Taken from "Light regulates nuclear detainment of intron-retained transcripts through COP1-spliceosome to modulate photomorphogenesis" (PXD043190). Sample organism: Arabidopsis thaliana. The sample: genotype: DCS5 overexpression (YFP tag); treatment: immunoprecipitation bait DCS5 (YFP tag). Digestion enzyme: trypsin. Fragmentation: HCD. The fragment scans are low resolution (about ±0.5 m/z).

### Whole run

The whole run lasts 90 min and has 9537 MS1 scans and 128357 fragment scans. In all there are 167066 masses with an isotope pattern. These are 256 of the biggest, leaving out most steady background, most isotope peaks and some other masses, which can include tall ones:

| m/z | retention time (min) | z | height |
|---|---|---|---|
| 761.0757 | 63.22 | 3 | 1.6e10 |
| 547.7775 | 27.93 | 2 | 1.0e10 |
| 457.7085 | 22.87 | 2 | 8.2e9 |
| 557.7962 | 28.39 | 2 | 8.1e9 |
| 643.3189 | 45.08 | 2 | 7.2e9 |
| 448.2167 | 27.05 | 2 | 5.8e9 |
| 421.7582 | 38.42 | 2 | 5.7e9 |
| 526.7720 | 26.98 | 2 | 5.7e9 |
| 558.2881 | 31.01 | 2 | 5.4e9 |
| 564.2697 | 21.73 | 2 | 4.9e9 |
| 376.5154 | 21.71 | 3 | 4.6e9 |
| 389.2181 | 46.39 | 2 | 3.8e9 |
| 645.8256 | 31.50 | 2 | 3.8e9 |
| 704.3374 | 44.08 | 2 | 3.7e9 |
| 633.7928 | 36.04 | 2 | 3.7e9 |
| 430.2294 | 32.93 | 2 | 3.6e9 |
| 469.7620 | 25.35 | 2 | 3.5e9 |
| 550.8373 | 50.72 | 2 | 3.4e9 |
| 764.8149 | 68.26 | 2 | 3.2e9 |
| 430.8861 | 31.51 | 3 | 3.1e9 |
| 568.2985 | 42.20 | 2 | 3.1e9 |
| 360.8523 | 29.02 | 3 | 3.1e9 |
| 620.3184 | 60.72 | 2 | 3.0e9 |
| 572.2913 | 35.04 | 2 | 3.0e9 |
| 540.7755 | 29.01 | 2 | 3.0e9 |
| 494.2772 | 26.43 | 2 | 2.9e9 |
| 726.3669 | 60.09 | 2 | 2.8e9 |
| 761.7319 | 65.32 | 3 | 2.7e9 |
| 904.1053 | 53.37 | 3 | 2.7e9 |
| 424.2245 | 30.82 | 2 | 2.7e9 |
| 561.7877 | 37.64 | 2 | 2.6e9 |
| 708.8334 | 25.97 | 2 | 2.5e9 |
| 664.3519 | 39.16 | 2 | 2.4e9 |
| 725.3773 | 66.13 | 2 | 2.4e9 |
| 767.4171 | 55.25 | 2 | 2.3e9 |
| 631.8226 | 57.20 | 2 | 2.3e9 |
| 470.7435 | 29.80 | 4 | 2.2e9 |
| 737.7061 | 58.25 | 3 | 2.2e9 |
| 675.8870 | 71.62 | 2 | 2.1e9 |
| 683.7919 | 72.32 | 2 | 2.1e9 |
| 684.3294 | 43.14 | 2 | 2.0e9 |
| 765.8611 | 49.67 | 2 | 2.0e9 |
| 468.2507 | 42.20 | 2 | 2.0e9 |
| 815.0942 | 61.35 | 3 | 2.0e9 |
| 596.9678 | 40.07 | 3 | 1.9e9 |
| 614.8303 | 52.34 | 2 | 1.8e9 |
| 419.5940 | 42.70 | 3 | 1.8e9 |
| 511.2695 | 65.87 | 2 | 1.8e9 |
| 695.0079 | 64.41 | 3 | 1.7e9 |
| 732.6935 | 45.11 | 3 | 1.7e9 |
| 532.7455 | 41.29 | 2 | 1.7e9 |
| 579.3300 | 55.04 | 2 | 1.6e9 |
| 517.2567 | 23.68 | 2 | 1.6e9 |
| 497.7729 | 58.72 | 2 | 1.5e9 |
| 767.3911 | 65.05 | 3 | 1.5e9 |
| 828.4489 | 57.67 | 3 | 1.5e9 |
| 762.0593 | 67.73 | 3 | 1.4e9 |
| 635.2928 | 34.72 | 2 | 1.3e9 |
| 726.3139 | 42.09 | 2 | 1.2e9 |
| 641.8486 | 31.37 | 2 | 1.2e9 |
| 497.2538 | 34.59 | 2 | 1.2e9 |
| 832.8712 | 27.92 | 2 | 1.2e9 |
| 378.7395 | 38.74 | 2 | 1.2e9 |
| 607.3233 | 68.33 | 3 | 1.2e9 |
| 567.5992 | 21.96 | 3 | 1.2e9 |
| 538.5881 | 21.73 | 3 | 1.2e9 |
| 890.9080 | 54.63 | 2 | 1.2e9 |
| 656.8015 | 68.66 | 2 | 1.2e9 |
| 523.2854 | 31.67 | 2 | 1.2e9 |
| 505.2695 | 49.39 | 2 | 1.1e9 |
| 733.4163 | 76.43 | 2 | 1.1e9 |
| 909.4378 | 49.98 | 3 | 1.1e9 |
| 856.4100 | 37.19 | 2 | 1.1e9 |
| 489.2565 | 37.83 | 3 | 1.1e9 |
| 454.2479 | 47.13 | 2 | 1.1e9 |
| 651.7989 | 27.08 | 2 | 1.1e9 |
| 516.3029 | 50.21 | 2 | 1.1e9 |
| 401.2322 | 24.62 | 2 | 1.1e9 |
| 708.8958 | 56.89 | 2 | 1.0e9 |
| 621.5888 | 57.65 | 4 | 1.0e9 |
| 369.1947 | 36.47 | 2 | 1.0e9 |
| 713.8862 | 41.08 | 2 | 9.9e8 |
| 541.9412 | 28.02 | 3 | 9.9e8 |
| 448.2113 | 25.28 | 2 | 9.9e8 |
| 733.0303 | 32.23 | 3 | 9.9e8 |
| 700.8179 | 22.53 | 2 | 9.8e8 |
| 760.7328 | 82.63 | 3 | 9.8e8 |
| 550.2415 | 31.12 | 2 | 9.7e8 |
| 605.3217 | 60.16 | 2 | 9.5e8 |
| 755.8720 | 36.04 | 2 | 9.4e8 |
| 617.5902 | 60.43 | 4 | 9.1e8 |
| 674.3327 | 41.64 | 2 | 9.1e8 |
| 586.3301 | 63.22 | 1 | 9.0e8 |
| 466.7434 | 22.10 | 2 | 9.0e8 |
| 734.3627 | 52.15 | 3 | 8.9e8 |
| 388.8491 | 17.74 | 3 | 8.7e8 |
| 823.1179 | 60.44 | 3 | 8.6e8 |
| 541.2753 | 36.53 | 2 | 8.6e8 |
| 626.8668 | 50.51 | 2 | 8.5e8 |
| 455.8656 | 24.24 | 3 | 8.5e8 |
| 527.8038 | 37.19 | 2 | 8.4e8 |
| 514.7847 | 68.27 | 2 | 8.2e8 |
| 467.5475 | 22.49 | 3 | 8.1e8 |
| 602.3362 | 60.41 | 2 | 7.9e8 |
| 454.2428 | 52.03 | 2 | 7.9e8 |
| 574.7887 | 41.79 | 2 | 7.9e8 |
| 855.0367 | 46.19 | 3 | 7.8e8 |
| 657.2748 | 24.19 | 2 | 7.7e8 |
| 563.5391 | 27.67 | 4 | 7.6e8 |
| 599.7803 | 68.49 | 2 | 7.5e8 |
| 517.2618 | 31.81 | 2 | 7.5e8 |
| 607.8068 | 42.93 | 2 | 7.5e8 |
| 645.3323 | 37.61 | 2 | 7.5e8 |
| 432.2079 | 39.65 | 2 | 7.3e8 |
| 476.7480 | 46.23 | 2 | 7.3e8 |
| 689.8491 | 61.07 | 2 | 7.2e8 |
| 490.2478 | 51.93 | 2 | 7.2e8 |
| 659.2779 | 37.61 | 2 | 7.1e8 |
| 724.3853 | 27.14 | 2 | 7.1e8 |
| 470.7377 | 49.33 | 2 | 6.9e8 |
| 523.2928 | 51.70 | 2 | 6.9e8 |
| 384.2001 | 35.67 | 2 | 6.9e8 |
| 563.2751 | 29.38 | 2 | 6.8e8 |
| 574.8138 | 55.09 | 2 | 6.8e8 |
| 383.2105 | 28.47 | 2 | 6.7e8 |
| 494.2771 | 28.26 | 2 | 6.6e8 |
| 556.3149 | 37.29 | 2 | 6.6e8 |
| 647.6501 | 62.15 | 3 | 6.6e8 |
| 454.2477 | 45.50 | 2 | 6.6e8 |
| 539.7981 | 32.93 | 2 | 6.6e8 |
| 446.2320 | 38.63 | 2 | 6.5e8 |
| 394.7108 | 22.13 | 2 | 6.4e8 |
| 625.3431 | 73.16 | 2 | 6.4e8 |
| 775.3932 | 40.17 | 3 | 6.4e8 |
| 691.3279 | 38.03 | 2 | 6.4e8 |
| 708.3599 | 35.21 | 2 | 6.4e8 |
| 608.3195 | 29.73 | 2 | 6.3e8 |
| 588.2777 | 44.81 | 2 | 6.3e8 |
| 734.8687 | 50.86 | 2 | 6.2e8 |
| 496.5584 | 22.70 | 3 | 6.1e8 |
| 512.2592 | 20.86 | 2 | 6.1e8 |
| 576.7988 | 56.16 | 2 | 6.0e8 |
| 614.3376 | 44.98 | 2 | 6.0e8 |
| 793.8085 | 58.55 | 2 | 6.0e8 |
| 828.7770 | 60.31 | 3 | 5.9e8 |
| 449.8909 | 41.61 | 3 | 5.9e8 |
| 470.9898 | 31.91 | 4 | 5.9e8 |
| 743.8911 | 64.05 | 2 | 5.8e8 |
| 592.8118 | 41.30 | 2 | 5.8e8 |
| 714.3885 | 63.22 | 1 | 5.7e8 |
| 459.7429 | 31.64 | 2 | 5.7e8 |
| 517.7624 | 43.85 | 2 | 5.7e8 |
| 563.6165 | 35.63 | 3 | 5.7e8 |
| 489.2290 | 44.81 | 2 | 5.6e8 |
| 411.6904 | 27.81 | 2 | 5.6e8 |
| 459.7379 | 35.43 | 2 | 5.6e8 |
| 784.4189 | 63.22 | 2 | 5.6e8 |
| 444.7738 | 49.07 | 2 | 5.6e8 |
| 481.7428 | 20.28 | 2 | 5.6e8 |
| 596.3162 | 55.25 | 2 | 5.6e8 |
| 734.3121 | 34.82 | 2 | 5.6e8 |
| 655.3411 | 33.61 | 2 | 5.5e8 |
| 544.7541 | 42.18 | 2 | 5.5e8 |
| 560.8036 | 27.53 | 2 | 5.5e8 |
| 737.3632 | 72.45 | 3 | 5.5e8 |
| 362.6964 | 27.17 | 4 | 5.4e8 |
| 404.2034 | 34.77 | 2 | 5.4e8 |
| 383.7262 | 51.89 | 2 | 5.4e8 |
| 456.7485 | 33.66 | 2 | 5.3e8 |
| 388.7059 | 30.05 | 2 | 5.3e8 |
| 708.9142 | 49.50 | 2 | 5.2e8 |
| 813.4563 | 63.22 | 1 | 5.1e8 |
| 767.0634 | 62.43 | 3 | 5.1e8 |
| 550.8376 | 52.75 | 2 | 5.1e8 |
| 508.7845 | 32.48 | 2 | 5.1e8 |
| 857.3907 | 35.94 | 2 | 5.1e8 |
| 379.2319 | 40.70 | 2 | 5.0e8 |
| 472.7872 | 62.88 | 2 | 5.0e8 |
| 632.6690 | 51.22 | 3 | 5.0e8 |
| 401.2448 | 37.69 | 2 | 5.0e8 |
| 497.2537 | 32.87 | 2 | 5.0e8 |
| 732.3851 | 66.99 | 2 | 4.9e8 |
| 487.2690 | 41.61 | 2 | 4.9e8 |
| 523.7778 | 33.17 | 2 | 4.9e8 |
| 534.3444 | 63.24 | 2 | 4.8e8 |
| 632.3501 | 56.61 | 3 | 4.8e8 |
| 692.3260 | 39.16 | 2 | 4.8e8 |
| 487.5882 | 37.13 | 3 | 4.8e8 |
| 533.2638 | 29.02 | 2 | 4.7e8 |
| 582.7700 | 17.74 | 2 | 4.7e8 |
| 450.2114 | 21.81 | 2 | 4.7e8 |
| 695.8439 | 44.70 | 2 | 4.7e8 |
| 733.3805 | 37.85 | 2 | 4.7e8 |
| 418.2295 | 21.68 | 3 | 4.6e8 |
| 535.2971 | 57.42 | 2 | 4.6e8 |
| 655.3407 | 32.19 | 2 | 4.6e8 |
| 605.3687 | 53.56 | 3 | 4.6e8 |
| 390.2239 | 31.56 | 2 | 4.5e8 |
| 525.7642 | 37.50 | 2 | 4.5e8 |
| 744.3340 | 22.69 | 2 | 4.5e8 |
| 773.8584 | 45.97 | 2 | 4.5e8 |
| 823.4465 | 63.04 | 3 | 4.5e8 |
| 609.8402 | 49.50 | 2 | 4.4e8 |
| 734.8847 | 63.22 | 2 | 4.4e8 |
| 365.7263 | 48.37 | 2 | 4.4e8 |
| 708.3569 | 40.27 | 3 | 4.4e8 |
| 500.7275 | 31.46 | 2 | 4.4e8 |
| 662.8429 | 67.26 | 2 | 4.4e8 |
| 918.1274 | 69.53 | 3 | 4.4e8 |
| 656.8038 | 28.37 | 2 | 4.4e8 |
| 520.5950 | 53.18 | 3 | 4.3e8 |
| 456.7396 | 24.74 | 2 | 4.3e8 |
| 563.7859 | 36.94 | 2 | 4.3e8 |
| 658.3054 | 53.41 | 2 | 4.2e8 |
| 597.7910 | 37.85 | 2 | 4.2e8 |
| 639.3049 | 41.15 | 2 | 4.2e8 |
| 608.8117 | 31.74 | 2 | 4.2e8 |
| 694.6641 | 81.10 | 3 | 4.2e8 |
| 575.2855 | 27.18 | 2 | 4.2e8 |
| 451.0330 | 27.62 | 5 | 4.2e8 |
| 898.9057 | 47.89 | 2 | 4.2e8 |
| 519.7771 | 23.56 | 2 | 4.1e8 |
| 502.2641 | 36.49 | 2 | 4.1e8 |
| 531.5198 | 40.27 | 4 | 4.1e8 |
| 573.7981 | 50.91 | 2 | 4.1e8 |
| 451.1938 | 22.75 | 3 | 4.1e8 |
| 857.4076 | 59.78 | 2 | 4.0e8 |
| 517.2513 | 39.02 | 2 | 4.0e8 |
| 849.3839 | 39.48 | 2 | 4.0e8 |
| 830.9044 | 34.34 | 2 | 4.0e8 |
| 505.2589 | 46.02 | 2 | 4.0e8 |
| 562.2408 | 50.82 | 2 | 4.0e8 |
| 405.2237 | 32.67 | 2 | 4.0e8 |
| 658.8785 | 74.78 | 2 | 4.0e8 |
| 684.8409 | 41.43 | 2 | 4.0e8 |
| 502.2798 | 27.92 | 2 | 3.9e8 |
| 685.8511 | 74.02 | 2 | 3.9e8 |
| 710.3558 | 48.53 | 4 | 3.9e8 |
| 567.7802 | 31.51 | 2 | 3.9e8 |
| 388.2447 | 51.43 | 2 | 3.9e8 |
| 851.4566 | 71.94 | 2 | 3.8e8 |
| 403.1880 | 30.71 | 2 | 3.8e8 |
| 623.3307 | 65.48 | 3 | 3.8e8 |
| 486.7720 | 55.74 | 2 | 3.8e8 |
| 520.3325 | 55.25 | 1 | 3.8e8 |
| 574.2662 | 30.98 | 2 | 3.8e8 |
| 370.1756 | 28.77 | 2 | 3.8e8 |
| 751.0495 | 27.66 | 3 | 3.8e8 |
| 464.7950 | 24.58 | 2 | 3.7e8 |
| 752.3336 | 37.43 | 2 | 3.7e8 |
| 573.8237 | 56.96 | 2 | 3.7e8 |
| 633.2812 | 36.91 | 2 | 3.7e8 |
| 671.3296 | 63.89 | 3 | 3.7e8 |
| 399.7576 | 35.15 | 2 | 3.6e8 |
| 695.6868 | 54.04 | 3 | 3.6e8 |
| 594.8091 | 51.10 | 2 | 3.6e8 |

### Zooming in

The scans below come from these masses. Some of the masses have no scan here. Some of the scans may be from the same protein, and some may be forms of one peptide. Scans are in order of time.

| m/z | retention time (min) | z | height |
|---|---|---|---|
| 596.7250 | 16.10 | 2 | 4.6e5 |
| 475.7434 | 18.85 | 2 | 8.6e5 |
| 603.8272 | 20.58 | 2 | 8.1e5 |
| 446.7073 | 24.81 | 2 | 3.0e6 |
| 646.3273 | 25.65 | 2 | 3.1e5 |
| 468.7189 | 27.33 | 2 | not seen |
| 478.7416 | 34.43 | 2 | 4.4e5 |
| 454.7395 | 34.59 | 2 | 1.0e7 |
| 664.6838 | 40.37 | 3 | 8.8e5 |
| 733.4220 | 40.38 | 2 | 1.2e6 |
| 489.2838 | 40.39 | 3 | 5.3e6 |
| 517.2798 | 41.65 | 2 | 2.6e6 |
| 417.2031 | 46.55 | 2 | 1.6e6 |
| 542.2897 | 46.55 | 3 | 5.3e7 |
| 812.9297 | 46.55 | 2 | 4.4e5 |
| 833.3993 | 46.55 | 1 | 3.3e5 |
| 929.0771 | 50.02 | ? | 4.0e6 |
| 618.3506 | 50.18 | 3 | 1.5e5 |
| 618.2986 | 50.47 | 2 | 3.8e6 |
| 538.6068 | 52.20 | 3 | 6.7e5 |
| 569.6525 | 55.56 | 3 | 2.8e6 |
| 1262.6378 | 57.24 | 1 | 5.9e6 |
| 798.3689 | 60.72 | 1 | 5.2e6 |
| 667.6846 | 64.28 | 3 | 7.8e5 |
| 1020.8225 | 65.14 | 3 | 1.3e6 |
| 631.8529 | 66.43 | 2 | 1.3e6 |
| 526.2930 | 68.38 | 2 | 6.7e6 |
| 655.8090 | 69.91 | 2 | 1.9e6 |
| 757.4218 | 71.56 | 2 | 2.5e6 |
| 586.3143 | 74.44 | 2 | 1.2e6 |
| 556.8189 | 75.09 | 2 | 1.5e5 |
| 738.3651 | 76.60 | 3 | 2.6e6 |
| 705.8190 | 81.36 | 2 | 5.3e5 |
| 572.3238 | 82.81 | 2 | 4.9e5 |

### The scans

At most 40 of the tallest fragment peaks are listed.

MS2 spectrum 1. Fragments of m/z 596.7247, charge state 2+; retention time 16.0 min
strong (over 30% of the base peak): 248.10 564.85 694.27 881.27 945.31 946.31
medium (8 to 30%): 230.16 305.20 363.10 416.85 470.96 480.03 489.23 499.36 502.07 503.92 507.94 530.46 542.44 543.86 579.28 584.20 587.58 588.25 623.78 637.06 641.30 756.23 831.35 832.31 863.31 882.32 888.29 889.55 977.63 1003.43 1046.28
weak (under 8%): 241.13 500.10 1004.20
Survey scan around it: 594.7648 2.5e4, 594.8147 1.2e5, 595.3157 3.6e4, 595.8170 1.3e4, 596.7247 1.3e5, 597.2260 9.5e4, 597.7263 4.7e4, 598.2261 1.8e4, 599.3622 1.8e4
Fragment ions: y2 +TK 248.10; y3 +D 363.10; y5 +SE 579.28; y6 +D 694.27; y7 +H 831.35; y8 +G 888.29; y9 +D 1003.43; b2 +(ac)-M(ox)D 305.20; b8 945.31; b9 +T 1046.28; y2-H2O 230.16; precursor-H2O++ 587.58; b8 iso1 946.31
Proposed peptides: {"(ac)-M(ox)DGHDSEDTK": "secure, 99%"}
From: Heat shock factor-binding protein (HSBP, Q8GW48)

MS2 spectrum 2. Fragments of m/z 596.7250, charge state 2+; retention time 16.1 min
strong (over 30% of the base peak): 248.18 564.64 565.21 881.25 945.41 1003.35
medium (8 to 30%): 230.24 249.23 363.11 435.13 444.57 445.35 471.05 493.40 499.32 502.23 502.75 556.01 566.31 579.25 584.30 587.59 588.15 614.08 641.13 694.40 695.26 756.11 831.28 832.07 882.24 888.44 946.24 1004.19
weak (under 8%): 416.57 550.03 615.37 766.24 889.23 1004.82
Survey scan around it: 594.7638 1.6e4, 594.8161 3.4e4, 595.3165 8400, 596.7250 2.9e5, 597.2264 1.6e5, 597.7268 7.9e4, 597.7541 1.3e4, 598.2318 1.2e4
The same precursor as scan 1 and at about the same time. Recurring here: scan 1's b8, y2, y3, y5, y6, y7, y8 and y9.
Fragment ions: y2 +TK 248.18; y3 +D 363.11; y5 +SE 579.25; y6 +D 694.40; y7 +H 831.28; y7++ 416.57; y8 +G 888.44; y9 +D 1003.35; y9++ 502.23; b4 499.32; b5 +D 614.08; b8 +SED 945.41; y2-H2O 230.24; a4 471.05; precursor-H2O++ 587.59; y6 iso1 695.26; b8 iso1 946.24; y9 iso1 1004.19
Proposed peptides: {"(ac)-M(ox)DGHDSEDTK": "secure, 99%"}
From: Heat shock factor-binding protein (HSBP, Q8GW48)

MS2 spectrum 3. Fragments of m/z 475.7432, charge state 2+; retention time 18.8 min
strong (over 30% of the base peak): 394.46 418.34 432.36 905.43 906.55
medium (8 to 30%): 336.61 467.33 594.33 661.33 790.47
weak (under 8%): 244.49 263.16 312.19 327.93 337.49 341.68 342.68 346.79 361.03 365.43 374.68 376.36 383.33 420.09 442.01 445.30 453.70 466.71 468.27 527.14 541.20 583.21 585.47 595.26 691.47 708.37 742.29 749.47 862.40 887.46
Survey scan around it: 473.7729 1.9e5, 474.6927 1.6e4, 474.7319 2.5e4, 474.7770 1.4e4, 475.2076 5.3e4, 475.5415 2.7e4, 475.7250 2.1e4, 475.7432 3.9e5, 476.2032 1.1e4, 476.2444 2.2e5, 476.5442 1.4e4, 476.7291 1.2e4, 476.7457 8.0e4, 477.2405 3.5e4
Fragment ions: -
Proposed peptides: no peptide assigned

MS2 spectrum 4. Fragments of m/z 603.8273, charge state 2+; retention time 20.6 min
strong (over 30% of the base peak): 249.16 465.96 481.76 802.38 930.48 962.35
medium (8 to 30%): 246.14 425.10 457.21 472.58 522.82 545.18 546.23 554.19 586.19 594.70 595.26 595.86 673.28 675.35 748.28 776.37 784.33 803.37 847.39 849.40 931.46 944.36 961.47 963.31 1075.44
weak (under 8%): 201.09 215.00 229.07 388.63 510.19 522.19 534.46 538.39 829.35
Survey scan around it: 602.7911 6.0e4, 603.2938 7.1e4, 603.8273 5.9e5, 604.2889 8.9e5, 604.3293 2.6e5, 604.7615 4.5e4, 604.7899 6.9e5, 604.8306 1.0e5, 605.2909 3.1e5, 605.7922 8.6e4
Fragment ions: y2 +VK 246.14; y5 +NAN 545.18; y6 +Q 673.28; y7 +E 802.38; y8 +K 930.48; y8++ 465.96; b4 534.46; b6 +QN 776.37; b6++ 388.63; b7 +A 847.39; b8 +N 961.47; y2-NH3 229.07; y7-H2O 784.33; b7-H2O 829.35; b8-NH3 944.36; a2 249.16; precursor-H2O++ 594.70; y7 iso1 803.37; y8 iso1 931.46
Proposed peptides: {"YLKEQNANVK": "secure, 99%"}
From: Cysteine synthase 1 (OASA1, P47998)

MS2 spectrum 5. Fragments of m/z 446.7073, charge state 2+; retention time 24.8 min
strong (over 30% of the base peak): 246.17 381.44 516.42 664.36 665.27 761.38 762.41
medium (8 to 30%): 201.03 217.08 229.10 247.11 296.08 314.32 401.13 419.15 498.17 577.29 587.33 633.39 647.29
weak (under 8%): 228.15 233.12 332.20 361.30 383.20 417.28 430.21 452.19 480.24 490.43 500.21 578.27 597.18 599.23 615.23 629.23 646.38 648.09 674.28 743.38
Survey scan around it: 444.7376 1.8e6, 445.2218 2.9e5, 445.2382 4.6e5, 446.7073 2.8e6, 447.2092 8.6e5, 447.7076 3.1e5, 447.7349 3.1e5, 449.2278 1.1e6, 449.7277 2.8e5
Fragment ions: y2 +VK 246.17; y3 +D 361.30; y5 +ES 577.29; y6 +S 664.36; y7 +P 761.38; y7++ 381.44; b2 +MP 229.10; y2-H2O 228.15; y4-H2O 430.21; y6-H2O 646.38; y7-H2O 743.38; b6-H2O 629.23; a2 201.03; a4 417.28; b6 or y6-NH3 647.29; y5 iso1 578.27; y6 iso1 665.27; y7 iso1 762.41
Proposed peptides: {"MPSESDVK": "secure, 99%"}
From: 4-alpha-glucanotransferase DPE2 (DPE2, Q8RXD9)

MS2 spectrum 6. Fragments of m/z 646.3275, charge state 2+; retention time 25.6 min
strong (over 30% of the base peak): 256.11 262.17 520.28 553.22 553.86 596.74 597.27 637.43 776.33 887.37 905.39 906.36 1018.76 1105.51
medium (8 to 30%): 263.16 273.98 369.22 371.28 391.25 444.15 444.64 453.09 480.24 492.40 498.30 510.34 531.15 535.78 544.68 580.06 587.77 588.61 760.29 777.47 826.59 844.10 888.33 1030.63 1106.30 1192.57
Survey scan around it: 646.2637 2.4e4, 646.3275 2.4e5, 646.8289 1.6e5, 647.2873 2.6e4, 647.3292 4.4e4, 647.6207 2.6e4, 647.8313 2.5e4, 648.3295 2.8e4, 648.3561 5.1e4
Fragment ions: y2 +SR 262.17; y3 +E 391.25; y4 +E 520.28; y6 +QK 776.33; y7 +E 905.39; y9 +SI 1105.51; y9++ 553.22; y10 +S 1192.57; y10++ 596.74; b3 +VSS 273.98; b9 1030.63; y10-H2O++ 587.77; b3-H2O 256.11; b4-H2O 369.22; b5-H2O 498.30; precursor-H2O++ 637.43; y6 iso1 777.47; y7 iso1 906.36
Proposed peptides: {"VSSIEQKEESR": "secure, 99%"}
From: 14-3-3-like protein G-BOX factor 14 lambda (GRF6, P48349) (or a close relative)

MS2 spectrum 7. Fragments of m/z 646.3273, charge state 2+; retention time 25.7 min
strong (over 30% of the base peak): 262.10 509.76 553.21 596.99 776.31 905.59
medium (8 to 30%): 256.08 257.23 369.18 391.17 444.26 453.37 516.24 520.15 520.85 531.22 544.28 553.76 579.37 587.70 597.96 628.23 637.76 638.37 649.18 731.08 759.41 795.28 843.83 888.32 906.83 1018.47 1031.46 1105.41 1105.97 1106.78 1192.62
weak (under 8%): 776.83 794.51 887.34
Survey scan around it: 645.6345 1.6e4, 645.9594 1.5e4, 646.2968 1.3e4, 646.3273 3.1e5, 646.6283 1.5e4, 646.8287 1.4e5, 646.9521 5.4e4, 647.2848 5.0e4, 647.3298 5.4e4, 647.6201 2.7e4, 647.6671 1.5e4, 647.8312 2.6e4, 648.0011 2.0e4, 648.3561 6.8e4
The same precursor as scan 6 and at about the same time. Recurring here: scan 6's y3, y4, y6, y7, y9, y9++, y10 and y10++.
Fragment ions: y2 +SR 262.10; y3 +E 391.17; y4 +E 520.15; y6 +QK 776.31; y7 +E 905.59; y7++ 453.37; y8 +I 1018.47; y8++ 509.76; y9 +S 1105.41; y9++ 553.21; y10 +S 1192.62; y10++ 596.99; b5 516.24; y6-NH3 759.41; y7-H2O 887.34; y7-NH3 888.32; y9-H2O++ 544.28; b3-H2O 256.08; b4-H2O 369.18
Proposed peptides: {"VSSIEQKEESR": "secure, 99%"}
From: 14-3-3-like protein G-BOX factor 14 lambda (GRF6, P48349) (or a close relative)

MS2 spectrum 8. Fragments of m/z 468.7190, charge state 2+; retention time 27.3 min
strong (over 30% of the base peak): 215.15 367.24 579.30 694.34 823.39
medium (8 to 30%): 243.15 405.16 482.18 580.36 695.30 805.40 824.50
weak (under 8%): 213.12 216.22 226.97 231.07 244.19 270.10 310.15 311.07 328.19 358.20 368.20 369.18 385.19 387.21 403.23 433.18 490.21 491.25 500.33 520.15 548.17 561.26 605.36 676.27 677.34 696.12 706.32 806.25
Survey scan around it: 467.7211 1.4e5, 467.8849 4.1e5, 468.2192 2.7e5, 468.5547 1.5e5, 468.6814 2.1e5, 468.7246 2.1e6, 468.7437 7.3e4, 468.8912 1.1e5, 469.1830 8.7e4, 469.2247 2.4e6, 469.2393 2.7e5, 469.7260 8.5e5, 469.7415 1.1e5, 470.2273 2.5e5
Fragment ions: y2 +YK 310.15; y3 +G 367.24; y4 +D 482.18; y5 +P 579.30; y6 +D 694.34; y7 +E 823.39; b2 +IE 243.15; b3 +D 358.20; y5-H2O 561.26; y6-H2O 676.27; y6-NH3 677.34; y7-H2O 805.40; a2 215.15; y3 iso1 368.20; y5 iso1 580.36; y6 iso1 695.30; y7 iso1 824.50
Proposed peptides: {"IEDPDGYK": "secure, 99%"}
From: Probable lactoylglutathione lyase, chloroplastic (At1g67280, Q8W593)

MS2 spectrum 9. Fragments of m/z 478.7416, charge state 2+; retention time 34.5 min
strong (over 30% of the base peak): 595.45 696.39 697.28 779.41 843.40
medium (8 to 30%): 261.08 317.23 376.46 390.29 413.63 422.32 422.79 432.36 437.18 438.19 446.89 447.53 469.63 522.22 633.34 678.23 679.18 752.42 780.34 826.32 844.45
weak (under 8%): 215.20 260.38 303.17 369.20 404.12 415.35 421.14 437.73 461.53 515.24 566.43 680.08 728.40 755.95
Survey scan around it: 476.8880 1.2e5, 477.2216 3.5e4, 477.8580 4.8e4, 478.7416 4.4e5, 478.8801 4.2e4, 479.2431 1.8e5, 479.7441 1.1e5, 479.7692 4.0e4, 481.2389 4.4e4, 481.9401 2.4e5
Fragment ions: y2 +IK 260.38; y3 +G 317.23; y4 +D 432.36; y5 +Y 595.45; y6 +T 696.39; y7 +M(ox) 843.40; y7++ 422.32; b2 +LM(ox) 261.08; y4-NH3 415.35; precursor-H2O++ 469.63; y7 iso1 844.45
Proposed peptides: {"LM(ox)TYDGIK": "secure, 99%"}
From: Putative transferase At1g60990, chloroplastic (At1g60990, Q681Y3)

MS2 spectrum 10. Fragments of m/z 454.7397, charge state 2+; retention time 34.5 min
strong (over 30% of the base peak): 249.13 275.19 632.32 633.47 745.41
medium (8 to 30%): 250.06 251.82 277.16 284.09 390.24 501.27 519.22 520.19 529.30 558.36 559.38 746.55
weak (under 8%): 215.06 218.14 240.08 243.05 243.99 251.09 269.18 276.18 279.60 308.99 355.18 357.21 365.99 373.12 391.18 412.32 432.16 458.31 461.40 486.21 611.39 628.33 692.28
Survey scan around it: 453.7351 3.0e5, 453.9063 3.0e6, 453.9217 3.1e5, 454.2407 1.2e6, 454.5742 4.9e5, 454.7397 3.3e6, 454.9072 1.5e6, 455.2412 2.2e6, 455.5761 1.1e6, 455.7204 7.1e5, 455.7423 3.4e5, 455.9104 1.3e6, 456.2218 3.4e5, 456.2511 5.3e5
Fragment ions: y5 519.22; y6 +I 632.32; y7 +L 745.41; b2 +YL 277.16; b3 +I 390.24; b4 +A 461.40; y5-H2O 501.27; a2 249.13; b3 iso1 391.18; y5 iso1 520.19; y6 iso1 633.47; y7 iso1 746.55
Proposed peptides: {"YLIATAEQ": "secure, 98%"}
From: Serine--tRNA ligase, cytoplasmic (At5g27470, Q39230)

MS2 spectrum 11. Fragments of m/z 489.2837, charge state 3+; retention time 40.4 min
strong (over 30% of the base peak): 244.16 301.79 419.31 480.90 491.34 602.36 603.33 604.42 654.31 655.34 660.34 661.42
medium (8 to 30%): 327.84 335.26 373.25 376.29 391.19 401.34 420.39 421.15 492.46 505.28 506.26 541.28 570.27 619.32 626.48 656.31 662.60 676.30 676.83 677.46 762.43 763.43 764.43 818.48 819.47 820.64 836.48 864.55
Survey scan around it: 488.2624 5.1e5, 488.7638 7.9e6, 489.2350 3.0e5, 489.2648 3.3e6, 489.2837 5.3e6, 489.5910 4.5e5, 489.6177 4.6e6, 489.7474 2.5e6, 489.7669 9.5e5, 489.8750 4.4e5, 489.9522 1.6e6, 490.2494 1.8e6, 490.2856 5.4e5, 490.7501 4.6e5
Fragment ions: y3 +STK 335.26; y5 +GI 505.28; y6 +P 602.36; y6++ 301.79; y12++ 626.48; y13++ +T 676.83; b6 654.31; b6++ 327.84; b7++ +P 376.29; b8 +L 864.55; b13++ 660.34; b6 iso1 655.34
Proposed peptides: {"ITREPGPLPGISTK": "secure, 99%"}
From: Probable lactoylglutathione lyase, chloroplastic (At1g67280, Q8W593)

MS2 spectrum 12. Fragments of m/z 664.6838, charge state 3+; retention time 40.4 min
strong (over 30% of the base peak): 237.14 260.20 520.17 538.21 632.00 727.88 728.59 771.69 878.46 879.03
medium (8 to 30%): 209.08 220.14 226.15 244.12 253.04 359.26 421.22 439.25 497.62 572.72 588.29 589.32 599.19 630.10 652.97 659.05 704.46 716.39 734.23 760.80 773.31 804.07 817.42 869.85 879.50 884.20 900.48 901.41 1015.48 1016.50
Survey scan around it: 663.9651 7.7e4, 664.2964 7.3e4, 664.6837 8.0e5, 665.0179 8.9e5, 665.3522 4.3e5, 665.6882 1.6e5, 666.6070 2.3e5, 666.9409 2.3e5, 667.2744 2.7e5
Fragment ions: y2 +IK 260.20; y3 +V 359.26; y8 900.48; y9 +D 1015.48; y11++ +DK 630.10; y13++ +PV 727.88; y16++ +DSV 878.46; y17+++ +H 632.00; b2 +VH 237.14; b4 +DS 439.25; b5 +V 538.21; b7 +PV 734.23; b14++ 760.80; b15++ +L 817.42; b4-H2O 421.22; b5-H2O 520.17; b7-H2O 716.39; a2 209.08; b4++ or b2-NH3 220.14; precursor-H2O+++ 659.05; y8 iso1 901.41
Proposed peptides: {"VHDSVPVDKDEANNLVIK": "secure, 99%"}
From: Serine--tRNA ligase, cytoplasmic (At5g27470, Q39230)

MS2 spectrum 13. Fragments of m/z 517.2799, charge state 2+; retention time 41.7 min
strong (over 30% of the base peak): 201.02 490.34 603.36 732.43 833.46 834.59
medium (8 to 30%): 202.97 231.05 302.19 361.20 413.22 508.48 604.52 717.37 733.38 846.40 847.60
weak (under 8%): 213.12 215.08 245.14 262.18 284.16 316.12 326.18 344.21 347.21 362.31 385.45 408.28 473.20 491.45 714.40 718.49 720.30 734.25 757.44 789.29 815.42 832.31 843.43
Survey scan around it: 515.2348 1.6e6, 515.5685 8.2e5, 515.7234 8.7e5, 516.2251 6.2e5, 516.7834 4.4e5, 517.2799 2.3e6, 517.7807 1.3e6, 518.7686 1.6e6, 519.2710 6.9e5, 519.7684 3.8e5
Fragment ions: y2 +SR 262.18; y3 +V 361.20; y4 +E 490.34; y5 +L 603.36; y6 +E 732.43; y7 +T 833.46; b2 +SL 201.02; b3 +T 302.19; y2-NH3 245.14; y3-NH3 344.21; y4-NH3 473.20; y6-H2O 714.40; y7-H2O 815.42; b3-H2O 284.16; b4-H2O 413.22; precursor-H2O++ 508.48; y3 iso1 362.31; y4 iso1 491.45; y5 iso1 604.52; y6 iso1 733.38; y7 iso1 834.59
Proposed peptides: {"SLTELEVSR": "secure, 99%"}
From: hypothetical protein (AT9943_LOCUS11431, A0A7G2EML3)

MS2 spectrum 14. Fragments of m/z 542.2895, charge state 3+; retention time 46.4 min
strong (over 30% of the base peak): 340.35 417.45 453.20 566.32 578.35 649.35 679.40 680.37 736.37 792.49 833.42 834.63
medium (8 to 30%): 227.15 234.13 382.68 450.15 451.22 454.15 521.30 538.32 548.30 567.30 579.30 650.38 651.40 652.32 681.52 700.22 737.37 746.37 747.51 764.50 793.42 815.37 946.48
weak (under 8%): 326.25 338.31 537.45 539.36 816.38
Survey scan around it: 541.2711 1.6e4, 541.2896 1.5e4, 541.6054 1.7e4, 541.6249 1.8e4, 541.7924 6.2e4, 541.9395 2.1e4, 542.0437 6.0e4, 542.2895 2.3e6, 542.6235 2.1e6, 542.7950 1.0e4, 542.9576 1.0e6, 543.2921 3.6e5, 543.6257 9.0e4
Fragment ions: y2 +SK 234.13; y4 +SE 450.15; y5 +A 521.30; y6 +G 578.35; y7 +A 649.35; y8 +S 736.37; y9 +P 833.42; y9++ 417.45; y10 +I 946.48; y14++ 700.22; b2 +LL 227.15; b5 +DSH 566.32; b6 +L 679.40; b6++ 340.35; b7 +I 792.49; y9-H2O 815.37; b5-H2O 548.30; a5 538.32; a6 651.40; a7 764.50; b5 iso1 567.30; y6 iso1 579.30; y7 iso1 650.38; b6 iso1 680.37; y8 iso1 737.37; b7 iso1 793.42
Proposed peptides: {"LLDSHLIPSAGASESK": "secure, 99%"}
From: 14-3-3-like protein G-BOX factor 14 lambda (GRF6, P48349)

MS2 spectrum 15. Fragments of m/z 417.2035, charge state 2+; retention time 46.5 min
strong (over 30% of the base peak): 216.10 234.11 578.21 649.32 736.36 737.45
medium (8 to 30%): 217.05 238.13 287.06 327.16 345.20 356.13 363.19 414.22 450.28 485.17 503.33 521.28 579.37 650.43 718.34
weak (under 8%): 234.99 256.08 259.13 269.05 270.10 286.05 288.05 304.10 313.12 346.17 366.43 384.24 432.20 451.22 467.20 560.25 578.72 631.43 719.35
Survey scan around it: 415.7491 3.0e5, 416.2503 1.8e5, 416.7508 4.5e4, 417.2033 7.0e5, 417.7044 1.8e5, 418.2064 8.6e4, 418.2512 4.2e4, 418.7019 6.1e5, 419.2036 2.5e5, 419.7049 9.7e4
Against scan 14, this peptide measures about 791.45 Da lighter. The two peak together, so the shorter may have broken off the longer in the ion source. The peaks in common include that scan's y2, y4, y5, y6, y7 and y8.
Fragment ions: y2 +SK 234.11; y3 +E 363.19; y4 +S 450.28; y5 +A 521.28; y6 +G 578.21; y7 +A 649.32; y8 +S 736.36; b3 +PSA 256.08; b4 +G 313.12; b5 +A 384.24; y2-H2O 216.10; y3-H2O 345.20; y4-H2O 432.20; y5-H2O 503.33; y6-H2O 560.25; y7-H2O 631.43; y8-H2O 718.34; b3-H2O 238.13; y4 iso1 451.22; y7 iso1 650.43; y8 iso1 737.45
Proposed peptides: {"PSAGASESK": "secure, 99%"}
From: 14-3-3-like protein G-BOX factor 14 lambda (GRF6, P48349)

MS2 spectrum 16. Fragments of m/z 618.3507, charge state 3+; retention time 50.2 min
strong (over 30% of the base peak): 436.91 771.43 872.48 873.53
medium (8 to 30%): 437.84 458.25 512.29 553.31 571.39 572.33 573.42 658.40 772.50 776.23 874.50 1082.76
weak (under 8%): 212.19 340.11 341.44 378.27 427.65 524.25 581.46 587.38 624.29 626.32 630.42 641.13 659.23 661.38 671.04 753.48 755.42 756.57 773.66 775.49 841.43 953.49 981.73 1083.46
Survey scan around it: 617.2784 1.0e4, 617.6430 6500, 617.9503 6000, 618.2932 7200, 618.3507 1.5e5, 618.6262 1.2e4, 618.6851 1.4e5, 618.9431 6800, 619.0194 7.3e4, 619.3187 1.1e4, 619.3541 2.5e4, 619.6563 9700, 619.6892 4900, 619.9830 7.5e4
Fragment ions: y6 661.38; y7 +N 775.49; y8 +P 872.48; y8++ 436.91; y10 +PI 1082.76; b4 458.25; b5 +E 587.38; b6 +A 658.40; b7 +I 771.43; b7-H2O 753.48; a6 630.42; b6 iso1 659.23; b7 iso1 772.50; y8 iso1 873.53
Proposed peptides: {"SLKEEAIPIPNQTAITK": "probable, 90%"}
From: hypothetical protein (AT9943_LOCUS16861, A0A7G2F177)

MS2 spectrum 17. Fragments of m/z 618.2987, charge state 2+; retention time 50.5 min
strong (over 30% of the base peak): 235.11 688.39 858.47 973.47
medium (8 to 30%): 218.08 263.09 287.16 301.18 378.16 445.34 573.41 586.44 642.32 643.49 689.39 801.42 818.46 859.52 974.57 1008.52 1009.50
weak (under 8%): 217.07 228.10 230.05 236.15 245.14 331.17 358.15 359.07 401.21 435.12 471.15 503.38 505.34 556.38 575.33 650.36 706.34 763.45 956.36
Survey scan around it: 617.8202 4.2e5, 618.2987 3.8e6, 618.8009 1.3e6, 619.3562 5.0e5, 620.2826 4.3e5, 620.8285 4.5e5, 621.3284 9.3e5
Fragment ions: y2 +AK 218.08; y3 +L 331.17; y4 +N 445.34; y5 +Q 573.41; y5++ 287.16; y6 +D 688.39; y7 +L 801.42; y7++ 401.21; y8 +G 858.47; y9 +D 973.47; b2 +DF 263.09; b3 +D 378.16; b4 +G 435.12; y5-NH3 556.38; b2-H2O 245.14; a2 235.11; y6 iso1 689.39; y8 iso1 859.52; y9 iso1 974.57
Proposed peptides: {"DFDGLDQNLAK": "secure, 99%"}
From: Chlorophyll a-b binding protein CP29.3, chloroplastic (LHCB4.3, Q9S7W1)

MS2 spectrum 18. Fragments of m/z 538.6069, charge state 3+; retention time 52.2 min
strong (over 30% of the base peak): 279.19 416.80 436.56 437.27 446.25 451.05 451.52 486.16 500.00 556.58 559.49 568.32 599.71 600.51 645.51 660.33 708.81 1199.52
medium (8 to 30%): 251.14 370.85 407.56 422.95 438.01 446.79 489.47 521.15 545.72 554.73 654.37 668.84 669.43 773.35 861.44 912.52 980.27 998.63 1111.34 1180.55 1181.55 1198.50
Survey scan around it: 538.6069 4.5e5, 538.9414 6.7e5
Fragment ions: y2 +IF 279.19; b4++ 251.14; b7++ +RDE 451.05; b8 +P 998.63; b8++ 500.00; b9 +L 1111.34; b9++ 556.58; b10 +S 1198.50; b10++ 599.71; b11+++ +H 446.25; b10-H2O 1180.55; b10-NH3 1181.55
Proposed peptides: {"SLHYRDEPLSHIF": "probable, 95%"}
From: Exocyst subunit Exo70 family protein (AT9943_LOCUS3864, A0A7G2E4G3)

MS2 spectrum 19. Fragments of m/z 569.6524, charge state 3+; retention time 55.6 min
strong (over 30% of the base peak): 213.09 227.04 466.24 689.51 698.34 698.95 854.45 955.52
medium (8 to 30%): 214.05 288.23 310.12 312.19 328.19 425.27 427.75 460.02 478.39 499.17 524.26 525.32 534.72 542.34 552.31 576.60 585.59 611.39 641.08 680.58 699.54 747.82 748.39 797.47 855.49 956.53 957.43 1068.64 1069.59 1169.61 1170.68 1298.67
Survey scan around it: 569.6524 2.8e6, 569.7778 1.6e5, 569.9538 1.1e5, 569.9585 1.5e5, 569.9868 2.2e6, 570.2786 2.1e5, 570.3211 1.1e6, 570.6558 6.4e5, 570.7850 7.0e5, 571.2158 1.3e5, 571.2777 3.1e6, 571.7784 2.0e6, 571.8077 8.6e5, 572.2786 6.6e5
Fragment ions: y2 +LR 288.23; y3 +H 425.27; y4 +V 524.26; y5 +S 611.39; y7 +GE 797.47; y8 +G 854.45; y9 +T 955.52; y9++ 478.39; y10 +L 1068.64; y10++ 534.72; y11 +T 1169.61; y11++ 585.59; y12 +E 1298.67; y13++ +P 698.34; y13+++ 466.24; y14++ +V 748.39; y14+++ 499.17; b3 +LVV 312.19; y13-H2O++ 689.51; b2 or y3++ 213.09; y8++ or b8++ 427.75; y8 iso1 855.49; y9 iso1 956.53; y10 iso1 1069.59; y11 iso1 1170.68
Proposed peptides: {"LVVPETLTGGESVHLR": "secure, 99%"}
From: 4-alpha-glucanotransferase DPE2 (DPE2, Q8RXD9)

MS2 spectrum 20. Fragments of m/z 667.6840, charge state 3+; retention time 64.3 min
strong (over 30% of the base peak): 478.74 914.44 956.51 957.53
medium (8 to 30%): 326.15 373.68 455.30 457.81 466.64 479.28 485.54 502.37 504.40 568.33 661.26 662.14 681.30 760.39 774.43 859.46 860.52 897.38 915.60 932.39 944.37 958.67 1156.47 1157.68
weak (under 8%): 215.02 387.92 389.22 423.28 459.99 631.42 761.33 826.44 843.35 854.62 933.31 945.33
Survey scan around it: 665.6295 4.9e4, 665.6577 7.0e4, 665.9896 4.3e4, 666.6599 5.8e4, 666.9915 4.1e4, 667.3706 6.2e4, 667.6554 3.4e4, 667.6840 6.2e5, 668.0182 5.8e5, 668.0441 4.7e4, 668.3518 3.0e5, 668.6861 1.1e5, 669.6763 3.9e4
Fragment ions: y3 +IEK 389.22; y4 +L 502.37; y5 +E 631.42; y6 +E 760.39; y7 +V 859.46; y8 +P 956.51; y8++ 478.74; b6 661.26; b7 +I 774.43; b7++ 387.92; b8++ +A 423.28; b9 +S 932.39; b9++ 466.64; b9-H2O 914.44; b9-H2O++ 457.81; b16-H2O++ 854.62; y6 iso1 761.33; b9-H2O iso1 915.60; b9 iso1 933.31; y8 iso1 957.53
Proposed peptides: {"TDKDSNIASIPVEELIEK": "secure, 99%"}
From: ATPase 1, plasma membrane-type (AHA1, P20649)

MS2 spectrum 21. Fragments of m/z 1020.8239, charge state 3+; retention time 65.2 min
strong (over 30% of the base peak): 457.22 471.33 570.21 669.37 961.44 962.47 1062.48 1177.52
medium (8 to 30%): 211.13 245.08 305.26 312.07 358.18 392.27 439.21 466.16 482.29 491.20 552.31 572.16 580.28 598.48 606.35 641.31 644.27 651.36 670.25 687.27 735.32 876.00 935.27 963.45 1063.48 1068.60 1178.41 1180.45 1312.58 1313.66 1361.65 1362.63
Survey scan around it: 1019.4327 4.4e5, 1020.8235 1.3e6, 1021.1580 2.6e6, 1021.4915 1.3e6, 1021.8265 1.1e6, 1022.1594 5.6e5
Fragment ions: y3 +SAK 305.26; y4 +S 392.27; y5 +V 491.20; y6 +D 606.35; y7 +E 735.32; y9 +PE 961.44; y10 +T 1062.48; y11 +D 1177.52; b5 358.18; b6 +V 457.22; b7 +L 570.21; b8 +V 669.37; b12 1068.60; b14 +DE 1312.58; b6-H2O 439.21; b7-H2O 552.31; b8-H2O 651.36; b8 iso1 670.25; y9 iso1 962.47; y10 iso1 1063.48; y11 iso1 1178.41; b14 iso1 1313.66
Proposed peptides: {"AGASAVLVADNVDEPLITM(ox)DTPEEDVSSAK": "probable, 90%"}
From: Vacuolar-sorting receptor 3 (VSR3, O80977) (or a close relative)

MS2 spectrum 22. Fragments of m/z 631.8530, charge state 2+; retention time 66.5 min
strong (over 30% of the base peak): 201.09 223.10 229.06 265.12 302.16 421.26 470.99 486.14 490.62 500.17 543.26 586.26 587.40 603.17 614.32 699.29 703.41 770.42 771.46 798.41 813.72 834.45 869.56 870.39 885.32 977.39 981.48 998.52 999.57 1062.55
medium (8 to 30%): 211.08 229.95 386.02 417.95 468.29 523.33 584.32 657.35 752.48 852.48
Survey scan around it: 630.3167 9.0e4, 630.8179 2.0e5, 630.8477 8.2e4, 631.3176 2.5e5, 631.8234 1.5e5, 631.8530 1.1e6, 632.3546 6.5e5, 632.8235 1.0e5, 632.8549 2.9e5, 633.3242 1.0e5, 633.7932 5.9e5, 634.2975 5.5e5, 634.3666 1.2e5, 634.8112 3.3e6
Fragment ions: y2 +VF 265.12; y9 1062.55; b2 +LS 201.09; b5 +VDK 543.26; b6 +N 657.35; b7 +L 770.42; b7++ 386.02; b8 +V 869.56; b9 +E 998.52; b7-H2O 752.48; b8-NH3 852.48; b7 iso1 771.46; b8 iso1 870.39
Proposed peptides: {"LSVDKNLVEVF": "secure, 99%"}
From: ATPase 1, plasma membrane-type (AHA1, P20649) (or a close relative)

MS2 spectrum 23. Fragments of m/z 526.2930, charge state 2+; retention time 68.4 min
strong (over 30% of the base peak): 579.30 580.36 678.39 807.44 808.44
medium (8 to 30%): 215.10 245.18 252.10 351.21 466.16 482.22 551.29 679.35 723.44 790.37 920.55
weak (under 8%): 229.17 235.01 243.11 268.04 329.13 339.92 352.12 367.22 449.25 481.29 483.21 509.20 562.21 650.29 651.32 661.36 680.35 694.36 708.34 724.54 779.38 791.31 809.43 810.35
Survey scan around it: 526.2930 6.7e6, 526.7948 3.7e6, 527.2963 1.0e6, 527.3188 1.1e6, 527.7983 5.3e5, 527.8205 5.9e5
Fragment ions: y2 +LL 245.18; b2 +NH 252.10; b3 +V 351.21; b4 +D 466.16; b5 +L 579.30; b6 +V 678.39; b7 +E 807.44; b8 +L 920.55; b2-NH3 235.01; b4-NH3 449.25; b5-NH3 562.21; b6-NH3 661.36; b7-NH3 790.37; a5 551.29; a7 779.38; b3 iso1 352.12; b6 iso1 679.35; b7-NH3 iso1 791.31; b7 iso1 808.44
Proposed peptides: {"NHVDLVELL": "secure, 99%"}
From: Serine--tRNA ligase, cytoplasmic (At5g27470, Q39230)

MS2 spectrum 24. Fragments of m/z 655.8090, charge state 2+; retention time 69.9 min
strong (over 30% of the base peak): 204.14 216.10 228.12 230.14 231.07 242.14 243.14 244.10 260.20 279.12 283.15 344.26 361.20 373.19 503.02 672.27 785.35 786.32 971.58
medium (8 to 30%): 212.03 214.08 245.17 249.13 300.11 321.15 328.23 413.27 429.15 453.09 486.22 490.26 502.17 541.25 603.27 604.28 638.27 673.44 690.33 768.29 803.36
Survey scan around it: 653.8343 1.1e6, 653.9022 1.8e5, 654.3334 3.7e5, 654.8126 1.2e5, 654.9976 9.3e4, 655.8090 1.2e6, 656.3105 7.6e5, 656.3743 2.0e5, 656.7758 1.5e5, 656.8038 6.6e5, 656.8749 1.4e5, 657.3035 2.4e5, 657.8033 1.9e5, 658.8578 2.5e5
Fragment ions: y2 +QL 260.20; y3 +T 361.20; b3 +NEE 373.19; b4 +E 502.17; b5 +T 603.27; b6 +S 690.33; b7 +L 803.36; y2-H2O 242.14; y4-H2O 490.26; b6-H2O 672.27; b7-H2O 785.35; a2 216.10
Proposed peptides: {"NEEETSLFTQL": "secure, 99%"}
From: GATA-type transcription activator N-terminal domain-containing protein (At3g56290, A0A384KZA2)

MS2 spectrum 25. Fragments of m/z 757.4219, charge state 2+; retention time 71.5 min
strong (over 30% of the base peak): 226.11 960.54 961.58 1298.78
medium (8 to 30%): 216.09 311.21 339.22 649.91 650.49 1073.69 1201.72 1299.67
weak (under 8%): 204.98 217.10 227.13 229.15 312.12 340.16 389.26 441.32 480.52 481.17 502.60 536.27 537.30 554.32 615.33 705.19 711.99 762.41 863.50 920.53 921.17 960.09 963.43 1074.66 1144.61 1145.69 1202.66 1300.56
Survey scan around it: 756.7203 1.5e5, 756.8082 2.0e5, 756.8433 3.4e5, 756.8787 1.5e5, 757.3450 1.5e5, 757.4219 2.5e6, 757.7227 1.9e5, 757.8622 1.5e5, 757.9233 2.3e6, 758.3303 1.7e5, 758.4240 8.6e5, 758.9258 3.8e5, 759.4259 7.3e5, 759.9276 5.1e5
Fragment ions: y3 +VDR 389.26; y5 +LL 615.33; y6 +F 762.41; y7 +T 863.50; y8 +P 960.54; y9 +L 1073.69; y10 +A 1144.61; y11 +G 1201.72; y12 +P 1298.78; y12++ 649.91; b2 +SQ 216.09; b5 +PGA 441.32; b6 +L 554.32; b6-H2O 536.27; b6-NH3 537.30; y8 iso1 961.58; y9 iso1 1074.66; y10 iso1 1145.69; y11 iso1 1202.66; y12 iso1 1299.67
Proposed peptides: {"SQPGALPTFLLVDR": "secure, 99%"}
From: Vacuolar-sorting receptor 3 (VSR3, O80977) (or a close relative)

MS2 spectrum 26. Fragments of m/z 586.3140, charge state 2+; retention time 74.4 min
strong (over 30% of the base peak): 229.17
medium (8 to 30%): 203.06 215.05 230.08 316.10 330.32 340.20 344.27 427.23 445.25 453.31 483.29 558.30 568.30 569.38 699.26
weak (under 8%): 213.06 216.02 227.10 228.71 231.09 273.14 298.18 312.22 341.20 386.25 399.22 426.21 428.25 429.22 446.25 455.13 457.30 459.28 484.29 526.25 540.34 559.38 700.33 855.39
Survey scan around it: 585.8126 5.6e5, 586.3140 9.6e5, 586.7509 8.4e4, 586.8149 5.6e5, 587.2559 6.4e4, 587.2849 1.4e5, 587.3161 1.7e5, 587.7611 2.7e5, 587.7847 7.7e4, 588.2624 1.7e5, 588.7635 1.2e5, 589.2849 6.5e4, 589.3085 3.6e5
Fragment ions: y2 +PL 229.17; y3 +T 330.32; b2 +DV 215.05; b3 +T 316.10; b4 +E 445.25; b5 +L 558.30; y3-H2O 312.22; y4-H2O 426.21; y5-H2O 483.29; b3-H2O 298.18; b5-H2O 540.34; b4-H2O or y4-NH3 427.23; b4 iso1 446.25; b5 iso1 559.38
Proposed peptides: {"DVTELIGNTPL": "secure, 99%"}
From: Cysteine synthase 1 (OASA1, P47998) (or a close relative)

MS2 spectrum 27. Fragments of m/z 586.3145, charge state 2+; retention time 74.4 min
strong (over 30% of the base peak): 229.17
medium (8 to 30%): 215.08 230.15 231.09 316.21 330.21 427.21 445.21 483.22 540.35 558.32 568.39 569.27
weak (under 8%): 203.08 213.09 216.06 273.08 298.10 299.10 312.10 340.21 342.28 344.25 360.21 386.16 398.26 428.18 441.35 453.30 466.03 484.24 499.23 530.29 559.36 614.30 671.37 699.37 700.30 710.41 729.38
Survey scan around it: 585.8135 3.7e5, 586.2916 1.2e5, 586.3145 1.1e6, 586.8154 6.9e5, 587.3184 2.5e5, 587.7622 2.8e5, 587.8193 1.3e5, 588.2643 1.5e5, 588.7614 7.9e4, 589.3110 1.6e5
The same precursor as scan 26 and at about the same time. Recurring here: that scan's b2, b3, b4, b5, y2 and y3.
Fragment ions: y2 +PL 229.17; y3 +T 330.21; y6 +IGN 614.30; b2 +DV 215.08; b3 +T 316.21; b4 +E 445.21; b5 +L 558.32; b6 +I 671.37; y5-H2O 483.22; b3-H2O 298.10; b5-H2O 540.35; a5 530.29; b4-H2O or y4-NH3 427.21; b5 iso1 559.36
Proposed peptides: {"DVTELIGNTPL": "secure, 99%"}
From: Cysteine synthase 1 (OASA1, P47998) (or a close relative)

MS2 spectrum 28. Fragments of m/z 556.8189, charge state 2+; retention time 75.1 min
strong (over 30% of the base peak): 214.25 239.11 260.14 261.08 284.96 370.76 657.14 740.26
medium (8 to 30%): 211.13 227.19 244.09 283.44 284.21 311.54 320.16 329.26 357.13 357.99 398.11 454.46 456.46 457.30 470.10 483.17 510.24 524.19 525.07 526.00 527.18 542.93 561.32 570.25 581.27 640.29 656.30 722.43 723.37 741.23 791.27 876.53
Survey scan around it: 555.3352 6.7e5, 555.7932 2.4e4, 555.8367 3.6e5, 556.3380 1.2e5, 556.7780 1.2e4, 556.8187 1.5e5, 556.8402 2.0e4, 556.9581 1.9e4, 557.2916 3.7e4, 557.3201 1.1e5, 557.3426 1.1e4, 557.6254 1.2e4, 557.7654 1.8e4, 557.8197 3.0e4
Fragment ions: y2 +IQ 260.14; y6 656.30; b2 +NV 214.25; b3 +A 284.96; b6 +GDI 570.25; b8 +IG 740.26; b8-H2O 722.43; b8-NH3 723.37
Proposed peptides: {"NVAGDIIGIIQ": "probable, 95%"}
From: Chlorophyll a-b binding protein CP29.3, chloroplastic (LHCB4.3, Q9S7W1)

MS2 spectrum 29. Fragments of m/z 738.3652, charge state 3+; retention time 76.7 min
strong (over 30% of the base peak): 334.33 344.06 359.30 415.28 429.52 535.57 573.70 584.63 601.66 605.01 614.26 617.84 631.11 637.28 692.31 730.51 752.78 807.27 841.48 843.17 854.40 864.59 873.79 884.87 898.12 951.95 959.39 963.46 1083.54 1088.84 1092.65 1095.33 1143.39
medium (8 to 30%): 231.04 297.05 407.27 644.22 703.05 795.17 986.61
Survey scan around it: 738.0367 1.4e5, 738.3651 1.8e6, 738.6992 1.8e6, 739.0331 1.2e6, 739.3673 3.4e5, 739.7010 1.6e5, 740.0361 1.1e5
Fragment ions: -
Proposed peptides: unidentified

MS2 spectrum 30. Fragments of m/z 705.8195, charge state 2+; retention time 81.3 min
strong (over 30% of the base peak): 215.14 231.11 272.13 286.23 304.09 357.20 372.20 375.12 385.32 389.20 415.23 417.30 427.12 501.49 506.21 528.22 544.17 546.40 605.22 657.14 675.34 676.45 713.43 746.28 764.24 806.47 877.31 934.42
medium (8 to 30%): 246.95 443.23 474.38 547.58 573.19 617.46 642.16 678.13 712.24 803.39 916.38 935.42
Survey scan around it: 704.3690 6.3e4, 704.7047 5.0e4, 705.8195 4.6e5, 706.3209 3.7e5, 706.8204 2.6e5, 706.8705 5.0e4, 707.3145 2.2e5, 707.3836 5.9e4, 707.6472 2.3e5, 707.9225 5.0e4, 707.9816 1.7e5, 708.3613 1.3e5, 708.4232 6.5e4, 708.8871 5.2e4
Fragment ions: y2 +VL 231.11; y6 605.22; b3 +MTA 304.09; b4 +I 417.30; b5 +E 546.40; b6 +E 675.34; b7 +M 806.47; b8 +A 877.31; b9 +G 934.42; b2-H2O 215.14; b3-H2O 286.23; b5-H2O 528.22; b9-H2O 916.38; b6 iso1 676.45; b9 iso1 935.42
Proposed peptides: {"MTAIEEMAGMDVL": "secure, 99%"}
From: ATPase 1, plasma membrane-type (AHA1, P20649) (or a close relative)

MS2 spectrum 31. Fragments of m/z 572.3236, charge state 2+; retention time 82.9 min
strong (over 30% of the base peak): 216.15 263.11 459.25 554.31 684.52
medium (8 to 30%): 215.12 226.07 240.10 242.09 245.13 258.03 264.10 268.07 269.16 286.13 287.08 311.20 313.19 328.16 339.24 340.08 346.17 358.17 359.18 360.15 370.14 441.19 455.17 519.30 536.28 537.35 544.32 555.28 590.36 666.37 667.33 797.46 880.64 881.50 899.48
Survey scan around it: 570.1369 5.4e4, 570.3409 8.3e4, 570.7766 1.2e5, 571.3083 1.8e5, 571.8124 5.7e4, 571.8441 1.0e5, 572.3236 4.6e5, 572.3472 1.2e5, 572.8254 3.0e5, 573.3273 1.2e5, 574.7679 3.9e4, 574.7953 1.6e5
Relative to scan 25, this peptide measures about 370.20 Da lighter. Shared peaks include that scan's b2, b5 and b6. Moved by the same mass: that scan's y5 to 245.13 (y2 here), y8 to 590.36 (y5 here).
Fragment ions: y2 +LL 245.13; y5 +PTF 590.36; b2 +SQ 216.15; b3 +P 313.19; b4 +G 370.14; b5 +A 441.19; b6 +L 554.31; b9 +PTF 899.48; b6-H2O 536.28; b6-NH3 537.35; b9-H2O 881.50
Proposed peptides: {"SQPGALPTFLL": "secure, 99%"}
From: Vacuolar-sorting receptor 3 (VSR3, O80977) (or a close relative)

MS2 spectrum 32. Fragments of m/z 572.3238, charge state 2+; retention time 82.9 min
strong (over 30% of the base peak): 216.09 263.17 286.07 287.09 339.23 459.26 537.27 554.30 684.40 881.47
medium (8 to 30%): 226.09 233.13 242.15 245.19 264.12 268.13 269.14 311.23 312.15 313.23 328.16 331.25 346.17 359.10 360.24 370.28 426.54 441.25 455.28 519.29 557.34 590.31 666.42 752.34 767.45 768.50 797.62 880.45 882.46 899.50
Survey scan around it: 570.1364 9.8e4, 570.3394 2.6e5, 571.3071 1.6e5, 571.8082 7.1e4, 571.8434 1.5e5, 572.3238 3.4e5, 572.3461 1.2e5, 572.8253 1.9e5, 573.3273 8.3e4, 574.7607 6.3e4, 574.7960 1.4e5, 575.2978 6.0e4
Same precursor as scan 31 and at about the same time. Recurring here: that scan's b2, b3, b4, b5, b6, b9, y2 and y5.
Fragment ions: y2 +LL 245.19; y5 +PTF 590.31; b2 +SQ 216.09; b3 +P 313.23; b4 +G 370.28; b5 +A 441.25; b6 +L 554.30; b8 +PT 752.34; b9 +F 899.50; b6-NH3 537.27; b9-H2O 881.47
Proposed peptides: {"SQPGALPTFLL": "secure, 99%"}
From: Vacuolar-sorting receptor 3 (VSR3, O80977) (or a close relative)

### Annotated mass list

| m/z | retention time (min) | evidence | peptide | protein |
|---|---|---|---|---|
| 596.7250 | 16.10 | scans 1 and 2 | (ac)-M(ox)DGHDSEDTK | HSBP |
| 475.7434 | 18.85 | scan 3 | unlabelled | - |
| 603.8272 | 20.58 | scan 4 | YLKEQNANVK | OASA1 |
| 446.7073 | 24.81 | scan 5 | MPSESDVK | DPE2 |
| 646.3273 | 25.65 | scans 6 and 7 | VSSIEQKEESR | GRF6 (or a close relative) |
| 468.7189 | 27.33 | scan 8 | IEDPDGYK | At1g67280 |
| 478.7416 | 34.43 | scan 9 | LM(ox)TYDGIK | At1g60990 |
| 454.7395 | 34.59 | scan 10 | YLIATAEQ | At5g27470 |
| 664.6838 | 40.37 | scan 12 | VHDSVPVDKDEANNLVIK | At5g27470 |
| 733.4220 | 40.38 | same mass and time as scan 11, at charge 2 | ITREPGPLPGISTK | At1g67280 |
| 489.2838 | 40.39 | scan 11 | ITREPGPLPGISTK | At1g67280 |
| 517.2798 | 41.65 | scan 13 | SLTELEVSR | hypothetical protein (A0A7G2EML3) |
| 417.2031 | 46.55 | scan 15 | PSAGASESK | GRF6 |
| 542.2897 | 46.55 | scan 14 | LLDSHLIPSAGASESK | GRF6 |
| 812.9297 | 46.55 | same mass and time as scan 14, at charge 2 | LLDSHLIPSAGASESK | GRF6 |
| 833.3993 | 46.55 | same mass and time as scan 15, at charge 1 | PSAGASESK | GRF6 |
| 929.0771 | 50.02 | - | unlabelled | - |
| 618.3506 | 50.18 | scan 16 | SLKEEAIPIPNQTAITK | hypothetical protein (A0A7G2F177) |
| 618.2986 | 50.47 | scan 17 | DFDGLDQNLAK | LHCB4.3 |
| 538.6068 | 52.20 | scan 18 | SLHYRDEPLSHIF | Exocyst subunit Exo70 family protein (A0A7G2E4G3) |
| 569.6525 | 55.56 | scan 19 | LVVPETLTGGESVHLR | DPE2 |
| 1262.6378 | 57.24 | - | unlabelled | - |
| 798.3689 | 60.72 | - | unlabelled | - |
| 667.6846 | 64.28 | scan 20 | TDKDSNIASIPVEELIEK | AHA1 |
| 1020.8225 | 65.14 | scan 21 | AGASAVLVADNVDEPLITM(ox)DTPEEDVSSAK | VSR3 (or a close relative) |
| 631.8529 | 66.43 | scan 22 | LSVDKNLVEVF | AHA1 (or a close relative) |
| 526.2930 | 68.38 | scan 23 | NHVDLVELL | At5g27470 |
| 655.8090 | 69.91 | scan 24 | NEEETSLFTQL | GATA-type transcription activator N-terminal domain-containing protein (A0A384KZA2) |
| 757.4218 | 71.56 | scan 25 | SQPGALPTFLLVDR | VSR3 (or a close relative) |
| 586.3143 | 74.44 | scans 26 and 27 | DVTELIGNTPL | OASA1 (or a close relative) |
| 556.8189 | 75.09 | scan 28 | NVAGDIIGIIQ | LHCB4.3 |
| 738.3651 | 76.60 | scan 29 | unlabelled | - |
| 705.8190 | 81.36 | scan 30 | MTAIEEMAGMDVL | AHA1 (or a close relative) |
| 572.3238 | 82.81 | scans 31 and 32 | SQPGALPTFLL | VSR3 (or a close relative) |

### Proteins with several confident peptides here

- Scans 4, 26 and 27: 2 peptides of Cysteine synthase 1 (OASA1, P47998). These scans cover residues 8-18 and 192-201 of its 322 residues. 1 of the peptides could also come from a close relative.
- Scans 5 and 19: 2 peptides of 4-alpha-glucanotransferase DPE2 (DPE2, Q8RXD9). These scans cover residues 102-117 and 784-791 of its 955 residues.
- Scans 6, 7, 14 and 15: 3 peptides of 14-3-3-like protein G-BOX factor 14 lambda (GRF6, P48349). These scans cover residues 69-79 and 109-124 of its 248 residues. 1 of the peptides could also come from a close relative.
- Scans 8 and 11: 2 peptides of Probable lactoylglutathione lyase, chloroplastic (At1g67280, Q8W593). These scans cover residues 199-206 and 312-325 of its 350 residues.
- Scans 10, 12 and 23: 3 peptides of Serine--tRNA ligase, cytoplasmic (At5g27470, Q39230). These scans cover residues 112-129, 145-153 and 234-241 of its 451 residues.
- Scans 17 and 28: 2 peptides of Chlorophyll a-b binding protein CP29.3, chloroplastic (LHCB4.3, Q9S7W1). These scans cover residues 94-115 of its 276 residues.
- Scans 20, 22 and 30: 3 peptides of ATPase 1, plasma membrane-type (AHA1, P20649). These scans cover residues 314-326, 339-349 and 540-557 of its 949 residues. 2 of the peptides could also come from a close relative.
- Scans 21, 25, 31 and 32: 3 peptides of Vacuolar-sorting receptor 3 (VSR3, O80977). These scans cover residues 87-100 and 115-144 of its 628 residues. Each could also come from a close relative.